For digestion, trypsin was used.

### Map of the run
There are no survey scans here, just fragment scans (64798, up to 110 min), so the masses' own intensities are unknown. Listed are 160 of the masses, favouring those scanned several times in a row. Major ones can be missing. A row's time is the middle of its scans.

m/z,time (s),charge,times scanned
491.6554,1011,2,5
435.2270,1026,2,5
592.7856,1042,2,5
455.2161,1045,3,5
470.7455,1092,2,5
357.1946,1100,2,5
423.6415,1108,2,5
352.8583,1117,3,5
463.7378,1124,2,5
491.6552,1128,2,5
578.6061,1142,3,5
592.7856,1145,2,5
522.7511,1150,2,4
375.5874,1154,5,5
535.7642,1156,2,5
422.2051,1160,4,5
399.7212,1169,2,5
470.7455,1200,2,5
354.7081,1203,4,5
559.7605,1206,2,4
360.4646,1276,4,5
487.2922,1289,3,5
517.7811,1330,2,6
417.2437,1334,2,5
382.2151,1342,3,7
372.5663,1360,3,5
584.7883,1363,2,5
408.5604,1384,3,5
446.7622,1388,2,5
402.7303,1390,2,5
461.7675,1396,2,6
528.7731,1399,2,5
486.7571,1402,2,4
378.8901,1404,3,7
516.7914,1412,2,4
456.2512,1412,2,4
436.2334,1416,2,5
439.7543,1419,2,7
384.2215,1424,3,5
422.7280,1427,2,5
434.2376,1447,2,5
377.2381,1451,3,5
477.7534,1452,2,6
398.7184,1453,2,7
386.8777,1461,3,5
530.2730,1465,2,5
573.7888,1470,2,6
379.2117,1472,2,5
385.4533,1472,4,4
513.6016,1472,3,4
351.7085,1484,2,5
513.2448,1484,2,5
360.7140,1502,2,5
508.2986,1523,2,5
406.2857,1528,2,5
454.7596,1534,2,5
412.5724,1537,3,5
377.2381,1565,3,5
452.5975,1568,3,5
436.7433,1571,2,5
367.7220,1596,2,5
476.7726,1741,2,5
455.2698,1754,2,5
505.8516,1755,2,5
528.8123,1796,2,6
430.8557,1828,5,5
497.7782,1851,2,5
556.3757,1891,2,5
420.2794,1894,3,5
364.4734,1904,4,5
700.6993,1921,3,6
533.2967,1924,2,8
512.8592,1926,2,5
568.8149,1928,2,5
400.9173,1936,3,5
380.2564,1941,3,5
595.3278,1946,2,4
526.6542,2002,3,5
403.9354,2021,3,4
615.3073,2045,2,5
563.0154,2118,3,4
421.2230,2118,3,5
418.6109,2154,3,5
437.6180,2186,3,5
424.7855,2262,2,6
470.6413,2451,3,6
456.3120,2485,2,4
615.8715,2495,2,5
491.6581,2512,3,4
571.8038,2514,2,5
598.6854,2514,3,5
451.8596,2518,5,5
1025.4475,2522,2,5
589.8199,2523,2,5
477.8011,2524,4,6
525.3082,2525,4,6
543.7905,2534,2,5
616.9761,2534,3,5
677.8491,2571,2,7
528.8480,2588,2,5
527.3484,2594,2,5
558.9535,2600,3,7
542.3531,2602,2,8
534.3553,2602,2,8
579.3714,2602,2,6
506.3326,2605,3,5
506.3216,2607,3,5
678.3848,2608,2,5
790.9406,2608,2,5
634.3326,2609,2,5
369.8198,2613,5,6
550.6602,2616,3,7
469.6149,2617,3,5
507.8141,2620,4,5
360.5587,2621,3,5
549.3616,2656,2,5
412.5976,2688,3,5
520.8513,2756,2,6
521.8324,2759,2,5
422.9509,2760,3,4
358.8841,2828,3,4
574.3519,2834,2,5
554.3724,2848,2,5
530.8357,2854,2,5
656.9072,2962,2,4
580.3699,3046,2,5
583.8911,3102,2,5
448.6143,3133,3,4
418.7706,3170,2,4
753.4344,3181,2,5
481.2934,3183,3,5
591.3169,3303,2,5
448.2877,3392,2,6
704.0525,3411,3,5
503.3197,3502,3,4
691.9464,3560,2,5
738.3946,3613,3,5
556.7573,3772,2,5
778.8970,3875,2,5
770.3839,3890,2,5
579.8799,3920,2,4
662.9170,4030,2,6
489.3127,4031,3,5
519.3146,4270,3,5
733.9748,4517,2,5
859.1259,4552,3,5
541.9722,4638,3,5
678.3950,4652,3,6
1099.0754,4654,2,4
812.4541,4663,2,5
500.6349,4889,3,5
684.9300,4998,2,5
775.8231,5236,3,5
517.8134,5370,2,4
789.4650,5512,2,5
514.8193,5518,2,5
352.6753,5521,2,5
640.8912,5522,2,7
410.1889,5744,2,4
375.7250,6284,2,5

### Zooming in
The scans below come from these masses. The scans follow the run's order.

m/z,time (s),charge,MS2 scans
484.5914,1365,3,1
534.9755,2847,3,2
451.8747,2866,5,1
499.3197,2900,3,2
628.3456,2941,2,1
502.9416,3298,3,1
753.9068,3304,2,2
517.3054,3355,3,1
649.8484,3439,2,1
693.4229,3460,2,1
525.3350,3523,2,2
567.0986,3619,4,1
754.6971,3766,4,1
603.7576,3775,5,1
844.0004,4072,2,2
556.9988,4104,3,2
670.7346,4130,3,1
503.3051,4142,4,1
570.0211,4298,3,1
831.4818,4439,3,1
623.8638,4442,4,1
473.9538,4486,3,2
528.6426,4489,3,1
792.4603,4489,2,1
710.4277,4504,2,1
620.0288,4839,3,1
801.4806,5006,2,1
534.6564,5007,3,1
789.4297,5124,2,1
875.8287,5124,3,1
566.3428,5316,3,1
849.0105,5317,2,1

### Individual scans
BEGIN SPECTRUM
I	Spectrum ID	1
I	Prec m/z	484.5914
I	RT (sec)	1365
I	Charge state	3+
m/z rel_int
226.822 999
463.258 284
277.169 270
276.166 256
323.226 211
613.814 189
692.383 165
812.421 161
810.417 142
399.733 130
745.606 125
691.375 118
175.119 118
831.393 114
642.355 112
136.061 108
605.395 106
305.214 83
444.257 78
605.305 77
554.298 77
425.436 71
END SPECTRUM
Sequence: [+304.2071]-SM[+15.9949]DRPTPATR (secure)
Peak labels:
175.12  y(1)
276.17  y(2)
444.26  y(4)
642.36  y(6)
399.73  y(7)(2+)
810.42  b(4)
463.26  precursor-CH4SO(3+)
305.21  tag ion

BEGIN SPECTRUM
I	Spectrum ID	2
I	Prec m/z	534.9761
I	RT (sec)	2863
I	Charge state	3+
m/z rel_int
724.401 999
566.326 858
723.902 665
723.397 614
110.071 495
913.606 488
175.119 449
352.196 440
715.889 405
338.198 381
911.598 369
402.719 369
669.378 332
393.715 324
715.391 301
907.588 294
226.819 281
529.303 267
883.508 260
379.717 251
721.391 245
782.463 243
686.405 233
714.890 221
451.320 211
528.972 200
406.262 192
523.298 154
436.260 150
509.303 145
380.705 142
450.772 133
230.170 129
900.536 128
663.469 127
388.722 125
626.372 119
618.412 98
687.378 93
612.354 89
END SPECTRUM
Sequence: [+304.2071]-GFGHTLGNALRR (secure)
Peak labels:
175.12  y(1)
686.41  y(6)
900.54  y(8)
450.77  y(8)(2+)
509.30  b(2)
566.33  b(3)
352.20  b(4)(2+)
402.72  b(5)(2+)
612.35  y(5)-NH3
669.38  y(6)-NH3
782.46  y(7)-NH3
883.51  y(8)-NH3
393.72  b(5)-H2O(2+)
528.97  precursor-H2O(3+)
529.30  precursor-NH3(3+)
110.07  imm. H

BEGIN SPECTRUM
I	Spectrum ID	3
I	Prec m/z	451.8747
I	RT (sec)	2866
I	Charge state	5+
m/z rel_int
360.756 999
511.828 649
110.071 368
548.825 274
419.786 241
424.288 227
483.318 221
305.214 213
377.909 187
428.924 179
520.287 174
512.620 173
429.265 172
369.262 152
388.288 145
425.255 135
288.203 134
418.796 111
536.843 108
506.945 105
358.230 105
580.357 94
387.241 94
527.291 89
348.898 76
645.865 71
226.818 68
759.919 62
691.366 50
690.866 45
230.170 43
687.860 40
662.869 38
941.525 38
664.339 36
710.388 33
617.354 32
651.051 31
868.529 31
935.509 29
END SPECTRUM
Sequence: [+304.2071]-K[+304.2071]VEGHNFDIRK[+304.2071] (secure)
Peak labels:
360.76  y(3)(2+)
548.83  y(6)(2+)
617.35  y(7)(2+)
645.87  y(8)(2+)
710.39  y(9)(2+)
759.92  y(10)(2+)
506.95  y(10)(3+)
369.26  b(1)(2+)
418.80  b(2)(2+)
483.32  b(3)(2+)
511.83  b(4)(2+)
580.36  b(5)(2+)
387.24  b(5)(3+)
425.26  b(6)(3+)
512.62  b(8)(3+)
110.07  imm. H
305.21  tag ion

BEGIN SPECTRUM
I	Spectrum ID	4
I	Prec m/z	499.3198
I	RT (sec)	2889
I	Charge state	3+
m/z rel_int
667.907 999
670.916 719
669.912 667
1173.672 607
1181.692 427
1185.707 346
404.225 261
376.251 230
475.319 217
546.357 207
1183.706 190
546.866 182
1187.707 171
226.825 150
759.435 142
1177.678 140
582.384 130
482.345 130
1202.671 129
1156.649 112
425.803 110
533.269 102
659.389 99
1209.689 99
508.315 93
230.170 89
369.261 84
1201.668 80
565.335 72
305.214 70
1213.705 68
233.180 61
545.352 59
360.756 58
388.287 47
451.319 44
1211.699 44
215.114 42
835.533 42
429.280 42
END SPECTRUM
Sequence: [+304.2071]-K[+304.2071]LIEATGR (secure)
Peak labels:
404.23  y(4)
533.27  y(5)
759.44  y(7)
369.26  b(1)(2+)
425.80  b(2)(2+)
482.35  b(3)(2+)
546.87  b(4)(2+)
582.38  b(5)(2+)
215.11  y(2)-NH3
305.21  tag ion

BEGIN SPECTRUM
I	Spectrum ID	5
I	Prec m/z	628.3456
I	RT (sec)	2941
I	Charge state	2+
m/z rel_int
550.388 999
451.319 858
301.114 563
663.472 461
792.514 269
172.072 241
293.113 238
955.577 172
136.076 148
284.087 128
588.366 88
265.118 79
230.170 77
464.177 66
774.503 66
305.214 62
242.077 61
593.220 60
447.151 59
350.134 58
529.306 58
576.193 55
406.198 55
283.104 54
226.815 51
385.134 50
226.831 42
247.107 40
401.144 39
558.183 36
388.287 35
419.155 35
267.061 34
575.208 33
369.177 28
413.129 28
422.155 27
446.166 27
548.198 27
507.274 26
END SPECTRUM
Sequence: NGEYEIVK[+304.2071] (secure)
Peak labels:
451.32  y(1)
550.39  y(2)
663.47  y(3)
792.51  y(4)
955.58  y(5)
172.07  b(2)
301.11  b(3)
464.18  b(4)
593.22  b(5)
774.50  y(4)-H2O
283.10  b(3)-H2O
284.09  b(3)-NH3
446.17  b(4)-H2O
447.15  b(4)-NH3
575.21  b(5)-H2O
576.19  b(5)-NH3
265.12  internal EY-CO
293.11  internal EY
350.13  internal GEY
406.20  internal YEI
422.16  internal EYE
136.08  imm. Y
305.21  tag ion

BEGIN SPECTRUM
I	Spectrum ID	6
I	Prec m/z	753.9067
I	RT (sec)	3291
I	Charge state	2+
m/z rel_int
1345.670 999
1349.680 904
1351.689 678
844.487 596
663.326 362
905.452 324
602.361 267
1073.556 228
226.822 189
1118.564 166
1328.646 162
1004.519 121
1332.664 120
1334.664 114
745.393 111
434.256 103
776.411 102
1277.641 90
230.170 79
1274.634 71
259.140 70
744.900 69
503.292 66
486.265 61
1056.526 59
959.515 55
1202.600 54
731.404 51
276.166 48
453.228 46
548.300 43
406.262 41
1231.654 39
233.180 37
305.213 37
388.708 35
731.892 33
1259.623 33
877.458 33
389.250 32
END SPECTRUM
Sequence: [+304.2071]-ENDLEVNITR (secure)
Peak labels:
276.17  y(2)
389.25  y(3)
503.29  y(4)
602.36  y(5)
731.40  y(6)
844.49  y(7)
959.52  y(8)
1073.56  y(9)
434.26  b(1)
548.30  b(2)
663.33  b(3)
776.41  b(4)
905.45  b(5)
1004.52  b(6)
1118.56  b(7)
1231.65  b(8)
259.14  y(2)-NH3
486.27  y(4)-NH3
1056.53  y(9)-NH3
406.26  a(1)
877.46  a(5)
744.90  precursor-H2O(2+)
745.39  precursor-NH3(2+)
305.21  tag ion

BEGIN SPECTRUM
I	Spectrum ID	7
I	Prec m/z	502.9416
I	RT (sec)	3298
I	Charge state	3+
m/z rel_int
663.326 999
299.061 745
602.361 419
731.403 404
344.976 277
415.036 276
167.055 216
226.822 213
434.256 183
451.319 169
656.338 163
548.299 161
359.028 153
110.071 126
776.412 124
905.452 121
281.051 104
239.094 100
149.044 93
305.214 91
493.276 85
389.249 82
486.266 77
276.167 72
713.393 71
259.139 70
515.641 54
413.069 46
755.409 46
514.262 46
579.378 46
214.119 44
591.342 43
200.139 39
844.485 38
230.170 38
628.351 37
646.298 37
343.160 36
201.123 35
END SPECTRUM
Same neutral mass as scan 6, at another charge and at about the same time. The peaks in common include that scan's b(3), b(4), b(5), y(2), y(3), y(5), y(6) and y(7).
Sequence: [+304.2071]-ENDLEVNITR (secure)
Peak labels:
276.17  y(2)
389.25  y(3)
602.36  y(5)
731.40  y(6)
844.49  y(7)
434.26  b(1)
548.30  b(2)
663.33  b(3)
776.41  b(4)
905.45  b(5)
259.14  y(2)-NH3
486.27  y(4)-NH3
713.39  y(6)-H2O
646.30  b(3)-NH3
214.12  internal VN
343.16  internal NDL
305.21  tag ion

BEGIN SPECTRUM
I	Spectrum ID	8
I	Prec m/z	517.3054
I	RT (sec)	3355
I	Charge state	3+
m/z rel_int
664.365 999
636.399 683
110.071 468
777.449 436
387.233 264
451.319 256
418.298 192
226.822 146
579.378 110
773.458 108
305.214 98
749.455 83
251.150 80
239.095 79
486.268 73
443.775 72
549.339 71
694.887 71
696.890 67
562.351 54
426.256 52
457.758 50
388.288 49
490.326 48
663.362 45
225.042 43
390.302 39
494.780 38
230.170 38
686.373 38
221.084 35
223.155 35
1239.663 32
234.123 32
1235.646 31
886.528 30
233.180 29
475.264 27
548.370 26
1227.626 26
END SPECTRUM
Sequence: [+304.2071]-LMDLHGQK[+304.2071] (secure)
Peak labels:
451.32  y(1)
579.38  y(2)
636.40  y(3)
773.46  y(4)
387.23  y(4)(2+)
443.78  y(5)(2+)
418.30  b(1)
549.34  b(2)
664.37  b(3)
777.45  b(4)
457.76  b(5)(2+)
486.27  b(6)(2+)
562.35  y(2)-NH3
390.30  a(1)
749.46  a(4)
223.16  internal LH-CO
251.15  internal LH
110.07  imm. H
305.21  tag ion

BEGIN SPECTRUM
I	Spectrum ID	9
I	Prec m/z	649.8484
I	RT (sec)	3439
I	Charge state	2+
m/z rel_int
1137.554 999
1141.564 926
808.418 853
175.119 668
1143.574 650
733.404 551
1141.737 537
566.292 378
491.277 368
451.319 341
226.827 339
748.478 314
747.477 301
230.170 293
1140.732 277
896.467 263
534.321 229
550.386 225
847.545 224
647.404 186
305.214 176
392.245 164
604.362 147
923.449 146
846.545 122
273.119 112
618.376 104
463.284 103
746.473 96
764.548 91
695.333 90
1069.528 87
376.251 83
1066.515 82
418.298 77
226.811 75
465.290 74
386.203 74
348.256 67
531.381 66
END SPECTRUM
Sequence: [+304.2071]-ADIEYLDR (secure)
Peak labels:
175.12  y(1)
566.29  y(4)
695.33  y(5)
808.42  y(6)
923.45  y(7)
376.25  b(1)
491.28  b(2)
604.36  b(3)
733.40  b(4)
896.47  b(5)
273.12  y(2)-NH3
386.20  y(3)-NH3
348.26  a(1)
463.28  a(2)
305.21  tag ion

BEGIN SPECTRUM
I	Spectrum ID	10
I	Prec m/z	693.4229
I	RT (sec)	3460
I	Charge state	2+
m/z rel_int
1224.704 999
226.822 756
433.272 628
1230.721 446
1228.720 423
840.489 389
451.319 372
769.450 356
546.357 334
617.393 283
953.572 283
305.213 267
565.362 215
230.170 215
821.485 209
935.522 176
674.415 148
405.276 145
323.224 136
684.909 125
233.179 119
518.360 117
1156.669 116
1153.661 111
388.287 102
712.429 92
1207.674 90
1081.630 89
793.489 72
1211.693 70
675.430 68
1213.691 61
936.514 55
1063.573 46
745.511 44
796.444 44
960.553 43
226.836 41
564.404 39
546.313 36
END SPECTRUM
Sequence: [+304.2071]-QIAGFNK[+304.2071] (secure)
Peak labels:
451.32  y(1)
565.36  y(2)
712.43  y(3)
769.45  y(4)
840.49  y(5)
953.57  y(6)
433.27  b(1)
546.36  b(2)
617.39  b(3)
674.42  b(4)
821.49  b(5)
935.52  b(6)
405.28  a(1)
518.36  a(2)
793.49  a(5)
684.91  precursor-NH3(2+)
305.21  tag ion

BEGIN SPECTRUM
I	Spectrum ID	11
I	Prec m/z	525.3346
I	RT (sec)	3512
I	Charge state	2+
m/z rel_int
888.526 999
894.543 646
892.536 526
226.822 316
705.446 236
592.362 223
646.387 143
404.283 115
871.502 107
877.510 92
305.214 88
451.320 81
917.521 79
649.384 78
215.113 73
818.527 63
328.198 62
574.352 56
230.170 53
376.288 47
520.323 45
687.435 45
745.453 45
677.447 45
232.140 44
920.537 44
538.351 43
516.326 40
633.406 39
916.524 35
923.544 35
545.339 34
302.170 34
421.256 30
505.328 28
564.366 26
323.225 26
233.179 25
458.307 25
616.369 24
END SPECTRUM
Sequence: [+304.2071]-VTSIIGR (secure)
Peak labels:
232.14  y(2)
458.31  y(4)
545.34  y(5)
646.39  y(6)
404.28  b(1)
505.33  b(2)
592.36  b(3)
705.45  b(4)
818.53  b(5)
215.11  y(2)-NH3
328.20  y(3)-NH3
574.35  b(3)-H2O
687.44  b(4)-H2O
376.29  a(1)
564.37  a(3)
677.45  a(4)
516.33  precursor-H2O(2+)
302.17  internal TSI
305.21  tag ion

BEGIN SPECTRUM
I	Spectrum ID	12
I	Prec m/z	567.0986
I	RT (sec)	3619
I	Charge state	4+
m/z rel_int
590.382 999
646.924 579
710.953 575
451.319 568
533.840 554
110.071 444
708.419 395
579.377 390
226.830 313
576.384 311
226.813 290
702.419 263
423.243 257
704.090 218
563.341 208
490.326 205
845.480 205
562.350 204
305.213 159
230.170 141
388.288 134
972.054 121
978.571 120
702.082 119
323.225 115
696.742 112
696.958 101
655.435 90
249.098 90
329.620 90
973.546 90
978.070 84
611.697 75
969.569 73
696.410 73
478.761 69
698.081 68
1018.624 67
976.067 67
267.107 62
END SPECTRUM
Sequence: [+304.2071]-K[+304.2071]IESIIQHEQK[+304.2071] (secure)
Peak labels:
451.32  y(1)
579.38  y(2)
708.42  y(3)
845.48  y(4)
423.24  y(4)(2+)
973.55  y(5)
490.33  b(3)(2+)
533.84  b(4)(2+)
590.38  b(5)(2+)
646.92  b(6)(2+)
710.95  b(7)(2+)
562.35  y(2)-NH3
478.76  y(5)-NH3(2+)
249.10  internal HE-H2O
267.11  internal HE
110.07  imm. H
305.21  tag ion

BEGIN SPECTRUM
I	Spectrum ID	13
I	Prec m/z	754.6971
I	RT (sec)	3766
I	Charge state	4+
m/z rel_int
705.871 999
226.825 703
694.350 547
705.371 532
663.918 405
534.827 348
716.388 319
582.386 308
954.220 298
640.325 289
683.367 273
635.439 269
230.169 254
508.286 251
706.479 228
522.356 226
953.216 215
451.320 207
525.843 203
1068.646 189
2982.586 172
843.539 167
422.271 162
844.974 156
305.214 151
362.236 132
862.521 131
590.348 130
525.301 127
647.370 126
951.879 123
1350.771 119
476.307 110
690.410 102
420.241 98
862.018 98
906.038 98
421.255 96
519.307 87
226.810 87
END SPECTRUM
Sequence: [+304.2071]-VDK[+304.2071]VIYPGLESHPQHALAK[+304.2071] at M+1 (secure)
Peak labels:
451.32  y(1)
522.36  y(2)
635.44  y(3)
706.48  y(4)
843.54  y(5)
422.27  y(5)(2+)
1068.65  y(7)
534.83  y(7)(2+)
844.97  y(13)(2+)
519.31  b(2)
476.31  b(3)(2+)
525.84  b(4)(2+)
582.39  b(5)(2+)
663.92  b(6)(2+)
862.02  b(10)(2+)
305.21  tag ion
862.52  b(10)(2+) 13C

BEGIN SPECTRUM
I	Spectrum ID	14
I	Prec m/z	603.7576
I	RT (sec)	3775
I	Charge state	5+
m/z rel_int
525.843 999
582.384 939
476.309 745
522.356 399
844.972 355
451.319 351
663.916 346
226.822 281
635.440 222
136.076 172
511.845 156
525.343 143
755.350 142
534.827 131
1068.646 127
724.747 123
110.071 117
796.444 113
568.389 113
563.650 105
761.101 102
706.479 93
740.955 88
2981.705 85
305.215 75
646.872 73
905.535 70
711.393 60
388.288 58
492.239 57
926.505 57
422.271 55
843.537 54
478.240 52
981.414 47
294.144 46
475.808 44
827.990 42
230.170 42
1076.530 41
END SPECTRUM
Sequence: [+304.2071]-VDK[+304.2071]VIYPGLESHPQHALAK[+304.2071] (secure)
Peak labels:
451.32  y(1)
522.36  y(2)
635.44  y(3)
706.48  y(4)
843.54  y(5)
422.27  y(5)(2+)
1068.65  y(7)
534.83  y(7)(2+)
646.87  y(9)(2+)
711.39  y(10)(2+)
796.44  y(12)(2+)
844.97  y(13)(2+)
563.65  y(13)(3+)
926.51  y(14)(2+)
476.31  b(3)(2+)
525.84  b(4)(2+)
582.38  b(5)(2+)
663.92  b(6)(2+)
740.96  b(8)(2+)
905.54  b(11)(2+)
724.75  b(14)(3+)
110.07  imm. H
136.08  imm. Y
305.22  tag ion

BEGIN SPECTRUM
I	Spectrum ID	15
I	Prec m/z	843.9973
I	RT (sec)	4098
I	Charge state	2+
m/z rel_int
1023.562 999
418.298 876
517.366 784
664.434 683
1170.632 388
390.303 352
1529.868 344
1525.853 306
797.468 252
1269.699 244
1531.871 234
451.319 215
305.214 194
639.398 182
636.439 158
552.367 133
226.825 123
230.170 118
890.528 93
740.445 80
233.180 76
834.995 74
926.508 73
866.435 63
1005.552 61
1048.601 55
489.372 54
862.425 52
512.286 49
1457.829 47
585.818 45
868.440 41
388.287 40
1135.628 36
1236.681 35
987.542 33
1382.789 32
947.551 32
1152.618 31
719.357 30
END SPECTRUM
Sequence: [+304.2071]-IVFPEGTSTK[+304.2071] (secure)
Peak labels:
451.32  y(1)
552.37  y(2)
639.40  y(3)
740.45  y(4)
797.47  y(5)
926.51  y(6)
1023.56  y(7)
512.29  y(7)(2+)
1170.63  y(8)
585.82  y(8)(2+)
1269.70  y(9)
418.30  b(1)
517.37  b(2)
664.43  b(3)
890.53  b(5)
947.55  b(6)
1048.60  b(7)
1135.63  b(8)
1236.68  b(9)
1005.55  y(7)-H2O
1152.62  y(8)-H2O
390.30  a(1)
489.37  a(2)
636.44  a(3)
835.00  precursor-H2O(2+)
305.21  tag ion

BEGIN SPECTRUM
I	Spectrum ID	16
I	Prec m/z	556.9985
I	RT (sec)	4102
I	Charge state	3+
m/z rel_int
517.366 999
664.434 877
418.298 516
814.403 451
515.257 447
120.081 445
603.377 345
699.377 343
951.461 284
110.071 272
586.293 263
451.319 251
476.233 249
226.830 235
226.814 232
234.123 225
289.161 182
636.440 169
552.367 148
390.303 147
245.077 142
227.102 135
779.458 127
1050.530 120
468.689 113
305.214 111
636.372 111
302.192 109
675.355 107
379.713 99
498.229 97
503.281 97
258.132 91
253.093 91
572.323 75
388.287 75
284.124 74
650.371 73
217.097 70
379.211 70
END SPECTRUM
Compared with scan 15, the neutral mass is about 18.01 Da lighter. Shared peaks include that scan's b(1), b(2), b(3), y(1) and y(2). Shifted by that mass, divided by the ion's charge: that scan's y(5) to 779.46, y(7)(2+) to 503.28.
Sequence: [+304.2071]-IVFPEGTS[-18.0106]TK[+304.2071] (favoured); else [+304.2071]-IVFPEGT[-18.0106]STK[+304.2071] (outside chance)
Peak labels, assuming the first:
451.32  y(1)
552.37  y(2)
779.46  y(5)
503.28  y(7)(2+)
418.30  b(1)
517.37  b(2)
664.43  b(3)
603.38  y(3)-H2O
302.19  y(3)-H2O(2+)
390.30  a(1)
636.44  a(3)
227.10  internal PE
284.12  internal PEG
120.08  imm. F
305.21  tag ion

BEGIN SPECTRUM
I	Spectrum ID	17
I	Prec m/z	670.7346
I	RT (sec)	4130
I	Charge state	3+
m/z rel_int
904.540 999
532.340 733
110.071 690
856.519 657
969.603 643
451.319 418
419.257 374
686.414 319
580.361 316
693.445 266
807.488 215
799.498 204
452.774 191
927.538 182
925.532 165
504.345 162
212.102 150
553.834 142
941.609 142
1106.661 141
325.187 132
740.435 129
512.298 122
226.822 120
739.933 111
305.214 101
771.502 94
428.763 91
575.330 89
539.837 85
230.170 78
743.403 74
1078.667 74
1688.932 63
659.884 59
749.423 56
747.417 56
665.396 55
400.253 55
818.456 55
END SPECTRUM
Sequence: [+304.2071]-NLPGIGLHPNLEK[+304.2071] (secure)
Peak labels:
451.32  y(1)
580.36  y(2)
693.45  y(3)
807.49  y(4)
904.54  y(5)
452.77  y(5)(2+)
739.93  y(11)(2+)
419.26  b(1)
532.34  b(2)
686.41  b(4)
799.50  b(5)
856.52  b(6)
969.60  b(7)
1106.66  b(8)
553.83  b(8)(2+)
512.30  y(6)-H2O(2+)
504.35  a(2)
771.50  a(5)
941.61  a(7)
1078.67  a(8)
212.10  internal PN
325.19  internal PNL
575.33  internal PGIGLH
110.07  imm. H
305.21  tag ion
740.44  y(11)(2+) 13C

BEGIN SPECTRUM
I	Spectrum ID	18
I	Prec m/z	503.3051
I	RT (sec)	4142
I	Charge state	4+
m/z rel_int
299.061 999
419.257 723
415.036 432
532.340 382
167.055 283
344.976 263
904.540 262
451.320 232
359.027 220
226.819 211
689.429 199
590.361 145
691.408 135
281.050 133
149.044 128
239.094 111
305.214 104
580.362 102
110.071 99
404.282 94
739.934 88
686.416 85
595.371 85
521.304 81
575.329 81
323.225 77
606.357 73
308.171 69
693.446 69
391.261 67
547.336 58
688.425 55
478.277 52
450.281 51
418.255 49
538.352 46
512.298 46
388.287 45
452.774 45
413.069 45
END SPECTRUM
The same neutral mass as scan 17, at another charge and at about the same time. Recurring here: that scan's b(2), b(4), y(1), y(2), y(3), y(5), y(5)(2+) and y(11)(2+).
Sequence: [+304.2071]-NLPGIGLHPNLEK[+304.2071] (secure)
Peak labels:
451.32  y(1)
580.36  y(2)
693.45  y(3)
904.54  y(5)
452.77  y(5)(2+)
521.30  y(6)(2+)
606.36  y(8)(2+)
691.41  y(10)(2+)
739.93  y(11)(2+)
419.26  b(1)
532.34  b(2)
686.42  b(4)
512.30  y(6)-H2O(2+)
391.26  a(1)
308.17  internal GLH
575.33  internal PGIGLH
110.07  imm. H
305.21  tag ion

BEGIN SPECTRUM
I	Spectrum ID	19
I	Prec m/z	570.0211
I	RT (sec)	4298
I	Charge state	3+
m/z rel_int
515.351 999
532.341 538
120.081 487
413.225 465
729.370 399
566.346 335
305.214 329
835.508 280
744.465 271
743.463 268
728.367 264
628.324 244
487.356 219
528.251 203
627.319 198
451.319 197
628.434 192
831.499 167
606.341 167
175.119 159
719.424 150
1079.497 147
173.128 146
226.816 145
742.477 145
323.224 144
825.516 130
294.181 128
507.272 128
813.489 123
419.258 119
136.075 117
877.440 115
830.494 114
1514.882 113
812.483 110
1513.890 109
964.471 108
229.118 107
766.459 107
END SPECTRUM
Sequence: [+304.2071]-NIPLTVTVDK[+304.2071] (secure)
Peak labels:
451.32  y(1)
566.35  y(2)
766.46  y(4)
419.26  b(1)
532.34  b(2)
742.48  b(4)
825.52  b(5)-H2O
305.21  tag ion
Likely co-fragmented peptide: [+304.2071]-PLLDSFTVDHTR [z=3] - y(1) 175.12, y(3) 413.23, b(2) 515.35, y(4) 528.25, y(5) 627.32, b(3) 628.43, y(6) 728.37, b(4) 743.46, b(5) 830.49

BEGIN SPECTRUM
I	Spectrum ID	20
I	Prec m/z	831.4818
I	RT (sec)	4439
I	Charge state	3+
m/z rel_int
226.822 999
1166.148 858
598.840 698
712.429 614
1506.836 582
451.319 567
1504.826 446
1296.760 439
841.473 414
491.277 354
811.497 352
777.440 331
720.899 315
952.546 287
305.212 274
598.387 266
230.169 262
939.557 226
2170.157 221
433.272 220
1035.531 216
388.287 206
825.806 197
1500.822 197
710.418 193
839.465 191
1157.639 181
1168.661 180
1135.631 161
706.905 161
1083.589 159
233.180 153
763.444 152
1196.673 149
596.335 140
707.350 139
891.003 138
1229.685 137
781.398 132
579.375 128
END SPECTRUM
Sequence: [+304.2071]-ADSEGK[+304.2071]PFIQVNFK[+304.2071] (secure)
Peak labels:
451.32  y(1)
598.39  y(2)
712.43  y(3)
811.50  y(4)
939.56  y(5)
1296.76  y(8)
491.28  b(2)
707.35  b(4)
1196.67  b(6)
598.84  b(6)(2+)
720.90  b(8)(2+)
777.44  b(9)(2+)
841.47  b(10)(2+)
891.00  b(11)(2+)
825.81  precursor-NH3(3+)
305.21  tag ion

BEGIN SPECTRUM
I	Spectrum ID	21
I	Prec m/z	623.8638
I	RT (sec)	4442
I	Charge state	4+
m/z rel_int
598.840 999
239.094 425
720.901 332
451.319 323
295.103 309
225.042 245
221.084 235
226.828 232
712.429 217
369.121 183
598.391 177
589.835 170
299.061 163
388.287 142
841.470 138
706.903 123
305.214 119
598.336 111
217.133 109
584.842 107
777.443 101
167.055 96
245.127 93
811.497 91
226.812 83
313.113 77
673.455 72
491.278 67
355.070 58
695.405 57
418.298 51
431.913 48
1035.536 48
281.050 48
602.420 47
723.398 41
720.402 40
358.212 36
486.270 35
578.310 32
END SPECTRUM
Same neutral mass as scan 20, at another charge and at about the same time. Recurring here: scan 20's b(6)(2+), b(8)(2+), b(9)(2+), b(10)(2+), y(1), y(2), y(3) and y(4).
Sequence: [+304.2071]-ADSEGK[+304.2071]PFIQVNFK[+304.2071] (secure)
Peak labels:
451.32  y(1)
598.39  y(2)
712.43  y(3)
811.50  y(4)
491.28  b(2)
578.31  b(3)
598.84  b(6)(2+)
720.90  b(8)(2+)
777.44  b(9)(2+)
841.47  b(10)(2+)
695.41  y(3)-NH3
589.84  b(6)-H2O(2+)
217.13  internal PF-CO
245.13  internal PF
358.21  internal PFI
486.27  internal PFIQ
305.21  tag ion

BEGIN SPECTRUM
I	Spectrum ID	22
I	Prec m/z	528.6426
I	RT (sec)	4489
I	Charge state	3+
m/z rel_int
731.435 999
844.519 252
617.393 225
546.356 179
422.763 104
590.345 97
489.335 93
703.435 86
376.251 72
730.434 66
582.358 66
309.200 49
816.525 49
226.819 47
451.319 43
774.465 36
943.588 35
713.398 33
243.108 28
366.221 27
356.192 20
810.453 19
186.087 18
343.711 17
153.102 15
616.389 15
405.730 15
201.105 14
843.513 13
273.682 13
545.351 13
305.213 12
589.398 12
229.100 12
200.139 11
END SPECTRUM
Sequence: [+304.2071]-AVDLAPMMK[+304.2071] (secure)
Peak labels:
451.32  y(1)
582.36  y(2)
713.40  y(3)
810.45  y(4)
405.73  y(4)(2+)
376.25  b(1)
590.35  b(3)
703.44  b(4)
774.47  b(5)
305.21  tag ion

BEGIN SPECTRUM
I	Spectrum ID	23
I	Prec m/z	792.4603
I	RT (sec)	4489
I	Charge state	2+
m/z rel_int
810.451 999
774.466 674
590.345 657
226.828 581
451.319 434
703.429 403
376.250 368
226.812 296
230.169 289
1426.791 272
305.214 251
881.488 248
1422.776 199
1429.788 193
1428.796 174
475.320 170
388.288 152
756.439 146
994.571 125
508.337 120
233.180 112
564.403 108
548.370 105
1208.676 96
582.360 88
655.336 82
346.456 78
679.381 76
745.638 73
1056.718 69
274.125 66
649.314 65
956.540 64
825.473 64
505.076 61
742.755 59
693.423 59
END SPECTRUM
Same neutral mass as scan 22, at another charge and at about the same time. Recurring here: that scan's b(1), b(3), b(4), b(5), y(1), y(2) and y(4).
Sequence: [+304.2071]-AVDLAPMMK[+304.2071] (secure)
Peak labels:
451.32  y(1)
582.36  y(2)
810.45  y(4)
881.49  y(5)
994.57  y(6)
1208.68  y(8)
376.25  b(1)
475.32  b(2)
590.35  b(3)
703.43  b(4)
774.47  b(5)
305.21  tag ion

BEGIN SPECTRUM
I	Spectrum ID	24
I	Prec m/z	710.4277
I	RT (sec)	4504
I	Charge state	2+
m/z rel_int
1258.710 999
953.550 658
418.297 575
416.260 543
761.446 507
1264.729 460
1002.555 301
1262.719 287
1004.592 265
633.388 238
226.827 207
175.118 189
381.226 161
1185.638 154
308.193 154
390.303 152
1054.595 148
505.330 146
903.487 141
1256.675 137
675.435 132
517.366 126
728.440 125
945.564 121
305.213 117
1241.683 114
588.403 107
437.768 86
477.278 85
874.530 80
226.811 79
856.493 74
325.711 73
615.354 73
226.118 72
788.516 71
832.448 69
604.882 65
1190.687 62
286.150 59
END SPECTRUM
Sequence: [+304.2071]-IVASLTDLQR (secure)
Peak labels:
175.12  y(1)
416.26  y(3)
832.45  y(7)
903.49  y(8)
1002.56  y(9)
418.30  b(1)
517.37  b(2)
588.40  b(3)
675.44  b(4)
788.52  b(5)
1004.59  b(7)
286.15  y(2)-NH3
390.30  a(1)
305.21  tag ion
Likely co-fragmented peptide: [+304.2071]-LSQQLAMTPQLQQAIR [z=3] - b(2) 505.33, y(5) 615.35, b(3) 633.39, y(6) 728.44, b(4) 761.45, y(7) 856.49, b(5) 874.53, b(6) 945.56, y(8) 953.55, y(9) 1054.60, y(10) 1185.64, y(11) 1256.68

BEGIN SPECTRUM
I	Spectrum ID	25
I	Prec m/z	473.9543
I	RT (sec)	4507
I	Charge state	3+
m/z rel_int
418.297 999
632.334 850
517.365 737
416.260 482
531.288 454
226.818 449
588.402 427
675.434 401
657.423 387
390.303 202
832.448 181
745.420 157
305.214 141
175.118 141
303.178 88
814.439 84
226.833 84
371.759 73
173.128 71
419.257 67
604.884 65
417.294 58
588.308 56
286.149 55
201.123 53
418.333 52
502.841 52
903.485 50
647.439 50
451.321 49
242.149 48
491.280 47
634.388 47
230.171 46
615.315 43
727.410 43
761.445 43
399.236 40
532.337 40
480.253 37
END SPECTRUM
The same neutral mass as scan 24, in a different charge state and at about the same time. Shared peaks include scan 24's b(1), b(2), b(3), b(4), y(1), y(3), y(7) and y(8).
Sequence: [+304.2071]-IVASLTDLQR (secure)
Peak labels:
175.12  y(1)
303.18  y(2)
416.26  y(3)
531.29  y(4)
632.33  y(5)
745.42  y(6)
832.45  y(7)
903.49  y(8)
418.30  b(1)
517.37  b(2)
588.40  b(3)
675.43  b(4)
286.15  y(2)-NH3
399.24  y(3)-NH3
727.41  y(6)-H2O
814.44  y(7)-H2O
657.42  b(4)-H2O
390.30  a(1)
647.44  a(4)
173.13  internal SL-CO
201.12  internal SL
242.15  internal LQ
305.21  tag ion

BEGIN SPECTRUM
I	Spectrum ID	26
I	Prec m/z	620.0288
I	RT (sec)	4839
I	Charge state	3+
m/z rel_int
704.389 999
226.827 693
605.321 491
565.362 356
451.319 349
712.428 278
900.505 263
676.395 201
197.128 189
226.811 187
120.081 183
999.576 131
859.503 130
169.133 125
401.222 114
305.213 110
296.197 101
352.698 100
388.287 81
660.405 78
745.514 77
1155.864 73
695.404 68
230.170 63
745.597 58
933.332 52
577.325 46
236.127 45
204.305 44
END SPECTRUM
Sequence: [+304.2071]-GQN[+0.9840]VPVVFFNK[+304.2071] (favoured); else [+304.2071]-GQ[+0.9840]NVPVVFFNK[+304.2071] (outside chance)
Peak labels, assuming the first:
451.32  y(1)
565.36  y(2)
712.43  y(3)
859.50  y(4)
605.32  b(3)
704.39  b(4)
900.51  b(6)
999.58  b(7)
695.40  y(3)-NH3
577.33  a(3)
676.40  a(4)
169.13  internal VP-CO
197.13  internal VP
296.20  internal VPV
120.08  imm. F
305.21  tag ion

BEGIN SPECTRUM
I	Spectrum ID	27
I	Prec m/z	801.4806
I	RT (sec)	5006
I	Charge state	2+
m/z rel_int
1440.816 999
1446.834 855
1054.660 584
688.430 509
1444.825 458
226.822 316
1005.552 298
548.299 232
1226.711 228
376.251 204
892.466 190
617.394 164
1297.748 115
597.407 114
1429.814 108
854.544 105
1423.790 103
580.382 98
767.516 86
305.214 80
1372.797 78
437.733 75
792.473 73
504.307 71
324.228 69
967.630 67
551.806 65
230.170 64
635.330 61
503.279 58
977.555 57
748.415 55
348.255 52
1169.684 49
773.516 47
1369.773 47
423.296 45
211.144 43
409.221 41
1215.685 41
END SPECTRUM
Sequence: [+304.2071]-AGDSLSGLPLLVR (secure)
Peak labels:
597.41  y(5)
767.52  y(7)
854.54  y(8)
967.63  y(9)
1054.66  y(10)
1169.68  y(11)
1226.71  y(12)
376.25  b(1)
548.30  b(3)
635.33  b(4)
748.42  b(5)
892.47  b(7)
1005.55  b(8)
1215.69  b(10)
580.38  y(5)-NH3
348.26  a(1)
977.56  a(8)
792.47  precursor-H2O(2+)
324.23  internal LPL
423.30  internal PLLV
305.21  tag ion

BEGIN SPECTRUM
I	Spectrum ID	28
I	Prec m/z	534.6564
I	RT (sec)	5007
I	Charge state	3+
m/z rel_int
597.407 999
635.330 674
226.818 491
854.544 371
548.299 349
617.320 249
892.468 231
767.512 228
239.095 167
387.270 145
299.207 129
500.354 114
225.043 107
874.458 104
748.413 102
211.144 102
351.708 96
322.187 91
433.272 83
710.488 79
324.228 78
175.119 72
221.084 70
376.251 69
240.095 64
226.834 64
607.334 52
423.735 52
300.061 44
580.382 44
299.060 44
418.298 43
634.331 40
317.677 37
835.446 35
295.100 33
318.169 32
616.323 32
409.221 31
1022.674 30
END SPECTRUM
Same neutral mass as scan 27, in a different charge state and at about the same time. The peaks in common include that scan's b(1), b(3), b(4), b(5), b(7), y(5), y(7) and y(8).
Sequence: [+304.2071]-AGDSLSGLPLLVR (secure)
Peak labels:
175.12  y(1)
387.27  y(3)
500.35  y(4)
597.41  y(5)
299.21  y(5)(2+)
710.49  y(6)
767.51  y(7)
854.54  y(8)
376.25  b(1)
433.27  b(2)
548.30  b(3)
635.33  b(4)
748.41  b(5)
835.45  b(6)
892.47  b(7)
580.38  y(5)-NH3
617.32  b(4)-H2O
874.46  b(7)-H2O
607.33  a(4)
211.14  internal LP
324.23  internal LPL

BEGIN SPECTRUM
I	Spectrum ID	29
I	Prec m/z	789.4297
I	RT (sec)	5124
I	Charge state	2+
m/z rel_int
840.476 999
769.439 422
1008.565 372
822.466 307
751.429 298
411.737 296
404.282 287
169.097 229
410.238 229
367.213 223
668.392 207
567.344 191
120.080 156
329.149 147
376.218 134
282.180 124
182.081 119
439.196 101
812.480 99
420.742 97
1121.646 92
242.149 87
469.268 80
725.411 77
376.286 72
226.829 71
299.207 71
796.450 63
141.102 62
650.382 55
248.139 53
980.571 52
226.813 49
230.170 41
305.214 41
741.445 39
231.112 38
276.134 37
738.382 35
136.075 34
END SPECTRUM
Sequence: [+304.2071]-VYTTAPALQFY (secure)
Peak labels:
182.08  y(1)
329.15  y(2)
738.38  y(6)
404.28  b(1)
567.34  b(2)
668.39  b(3)
769.44  b(4)
840.48  b(5)
1008.57  b(7)
1121.65  b(8)
439.20  y(3)-H2O
650.38  b(3)-H2O
751.43  b(4)-H2O
822.47  b(5)-H2O
376.29  a(1)
741.45  a(4)
812.48  a(5)
980.57  a(7)
141.10  internal AP-CO
169.10  internal AP
242.15  internal LQ
248.14  internal QF-CO
276.13  internal QF
282.18  internal PAL
410.24  internal PALQ
120.08  imm. F
136.08  imm. Y
305.21  tag ion

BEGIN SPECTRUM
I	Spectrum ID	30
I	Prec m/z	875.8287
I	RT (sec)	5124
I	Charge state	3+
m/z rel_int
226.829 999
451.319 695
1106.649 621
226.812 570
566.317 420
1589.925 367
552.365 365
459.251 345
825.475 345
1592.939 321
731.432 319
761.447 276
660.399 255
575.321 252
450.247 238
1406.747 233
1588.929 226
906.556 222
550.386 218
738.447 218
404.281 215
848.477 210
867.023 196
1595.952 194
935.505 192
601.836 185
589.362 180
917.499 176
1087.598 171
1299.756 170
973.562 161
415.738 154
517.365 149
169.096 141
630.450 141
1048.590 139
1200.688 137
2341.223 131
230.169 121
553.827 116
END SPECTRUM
Sequence: [+304.2071]-VTAGQSSLTAADIPALSWTK[+304.2071] (secure)
Peak labels:
451.32  y(1)
552.37  y(2)
738.45  y(3)
825.48  y(4)
1106.65  y(7)
553.83  y(7)(2+)
404.28  b(1)
761.45  b(5)
848.48  b(6)
935.51  b(7)
1048.59  b(8)
1406.75  b(12)
917.50  b(7)-H2O
Likely co-fragmented peptide: [+304.2071]-NGLAAIENLVK[+304.2071] [z=2] - y(2) 550.39, b(3) 589.36, b(4) 660.40, b(5) 731.43, y(5) 906.56, b(7) 973.56, b(8) 1087.60, b(9) 1200.69, b(10) 1299.76

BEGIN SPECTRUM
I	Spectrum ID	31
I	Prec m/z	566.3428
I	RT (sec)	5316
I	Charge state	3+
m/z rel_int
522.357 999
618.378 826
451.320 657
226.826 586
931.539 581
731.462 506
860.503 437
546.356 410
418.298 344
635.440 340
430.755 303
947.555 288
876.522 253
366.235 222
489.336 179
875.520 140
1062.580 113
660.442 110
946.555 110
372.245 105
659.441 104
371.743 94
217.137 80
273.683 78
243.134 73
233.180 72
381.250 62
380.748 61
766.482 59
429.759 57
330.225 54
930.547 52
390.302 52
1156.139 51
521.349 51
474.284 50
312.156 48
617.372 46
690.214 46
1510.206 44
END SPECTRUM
Sequence: [+304.2071]-IAELEAMIAK[+304.2071] (secure)
Peak labels:
451.32  y(1)
522.36  y(2)
635.44  y(3)
766.48  y(4)
418.30  b(1)
489.34  b(2)
618.38  b(3)
731.46  b(4)
860.50  b(5)
931.54  b(6)
1062.58  b(7)
390.30  a(1)
243.13  internal EL

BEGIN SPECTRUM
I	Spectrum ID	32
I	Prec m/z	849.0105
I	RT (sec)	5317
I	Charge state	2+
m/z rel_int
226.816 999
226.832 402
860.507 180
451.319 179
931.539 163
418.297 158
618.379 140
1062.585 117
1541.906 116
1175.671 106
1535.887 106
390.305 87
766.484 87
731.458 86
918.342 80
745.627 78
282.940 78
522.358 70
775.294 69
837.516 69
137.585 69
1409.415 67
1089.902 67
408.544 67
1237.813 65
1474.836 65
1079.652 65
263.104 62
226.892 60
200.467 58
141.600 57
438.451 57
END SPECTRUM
The same neutral mass as scan 31, in a different charge state and at about the same time. Recurring here: scan 31's b(3), b(4), b(5), b(6), b(7), y(1), y(2) and y(4).
Sequence: [+304.2071]-IAELEAMIAK[+304.2071] (secure)
Peak labels:
451.32  y(1)
522.36  y(2)
766.48  y(4)
837.52  y(5)
1079.65  y(7)
418.30  b(1)
618.38  b(3)
731.46  b(4)
860.51  b(5)
931.54  b(6)
1062.59  b(7)
1175.67  b(8)
390.31  a(1)

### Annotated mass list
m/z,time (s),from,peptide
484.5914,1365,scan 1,[+304.2071]-SM[+15.9949]DRPTPATR
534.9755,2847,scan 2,[+304.2071]-GFGHTLGNALRR
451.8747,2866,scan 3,[+304.2071]-K[+304.2071]VEGHNFDIRK[+304.2071]
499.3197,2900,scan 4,[+304.2071]-K[+304.2071]LIEATGR
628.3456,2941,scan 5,NGEYEIVK[+304.2071]
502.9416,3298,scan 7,[+304.2071]-ENDLEVNITR
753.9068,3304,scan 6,[+304.2071]-ENDLEVNITR
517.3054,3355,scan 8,[+304.2071]-LMDLHGQK[+304.2071]
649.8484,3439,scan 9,[+304.2071]-ADIEYLDR
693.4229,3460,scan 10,[+304.2071]-QIAGFNK[+304.2071]
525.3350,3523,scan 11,[+304.2071]-VTSIIGR
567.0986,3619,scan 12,[+304.2071]-K[+304.2071]IESIIQHEQK[+304.2071]
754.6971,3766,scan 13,[+304.2071]-VDK[+304.2071]VIYPGLESHPQHALAK[+304.2071] at M+1
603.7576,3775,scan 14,[+304.2071]-VDK[+304.2071]VIYPGLESHPQHALAK[+304.2071]
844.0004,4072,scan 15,[+304.2071]-IVFPEGTSTK[+304.2071]
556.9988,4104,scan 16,[+304.2071]-IVFPEGTS[-18.0106]TK[+304.2071] (site uncertain)
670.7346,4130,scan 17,[+304.2071]-NLPGIGLHPNLEK[+304.2071]
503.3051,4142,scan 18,[+304.2071]-NLPGIGLHPNLEK[+304.2071]
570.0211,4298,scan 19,[+304.2071]-NIPLTVTVDK[+304.2071]
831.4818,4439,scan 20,[+304.2071]-ADSEGK[+304.2071]PFIQVNFK[+304.2071]
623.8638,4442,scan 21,[+304.2071]-ADSEGK[+304.2071]PFIQVNFK[+304.2071]
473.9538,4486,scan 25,[+304.2071]-IVASLTDLQR
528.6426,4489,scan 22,[+304.2071]-AVDLAPMMK[+304.2071]
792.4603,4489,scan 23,[+304.2071]-AVDLAPMMK[+304.2071]
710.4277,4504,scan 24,[+304.2071]-IVASLTDLQR
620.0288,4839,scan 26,[+304.2071]-GQN[+0.9840]VPVVFFNK[+304.2071] (site uncertain)
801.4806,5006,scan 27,[+304.2071]-AGDSLSGLPLLVR
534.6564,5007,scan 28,[+304.2071]-AGDSLSGLPLLVR
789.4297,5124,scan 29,[+304.2071]-VYTTAPALQFY
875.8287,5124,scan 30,[+304.2071]-VTAGQSSLTAADIPALSWTK[+304.2071]
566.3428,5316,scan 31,[+304.2071]-IAELEAMIAK[+304.2071]
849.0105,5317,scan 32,[+304.2071]-IAELEAMIAK[+304.2071]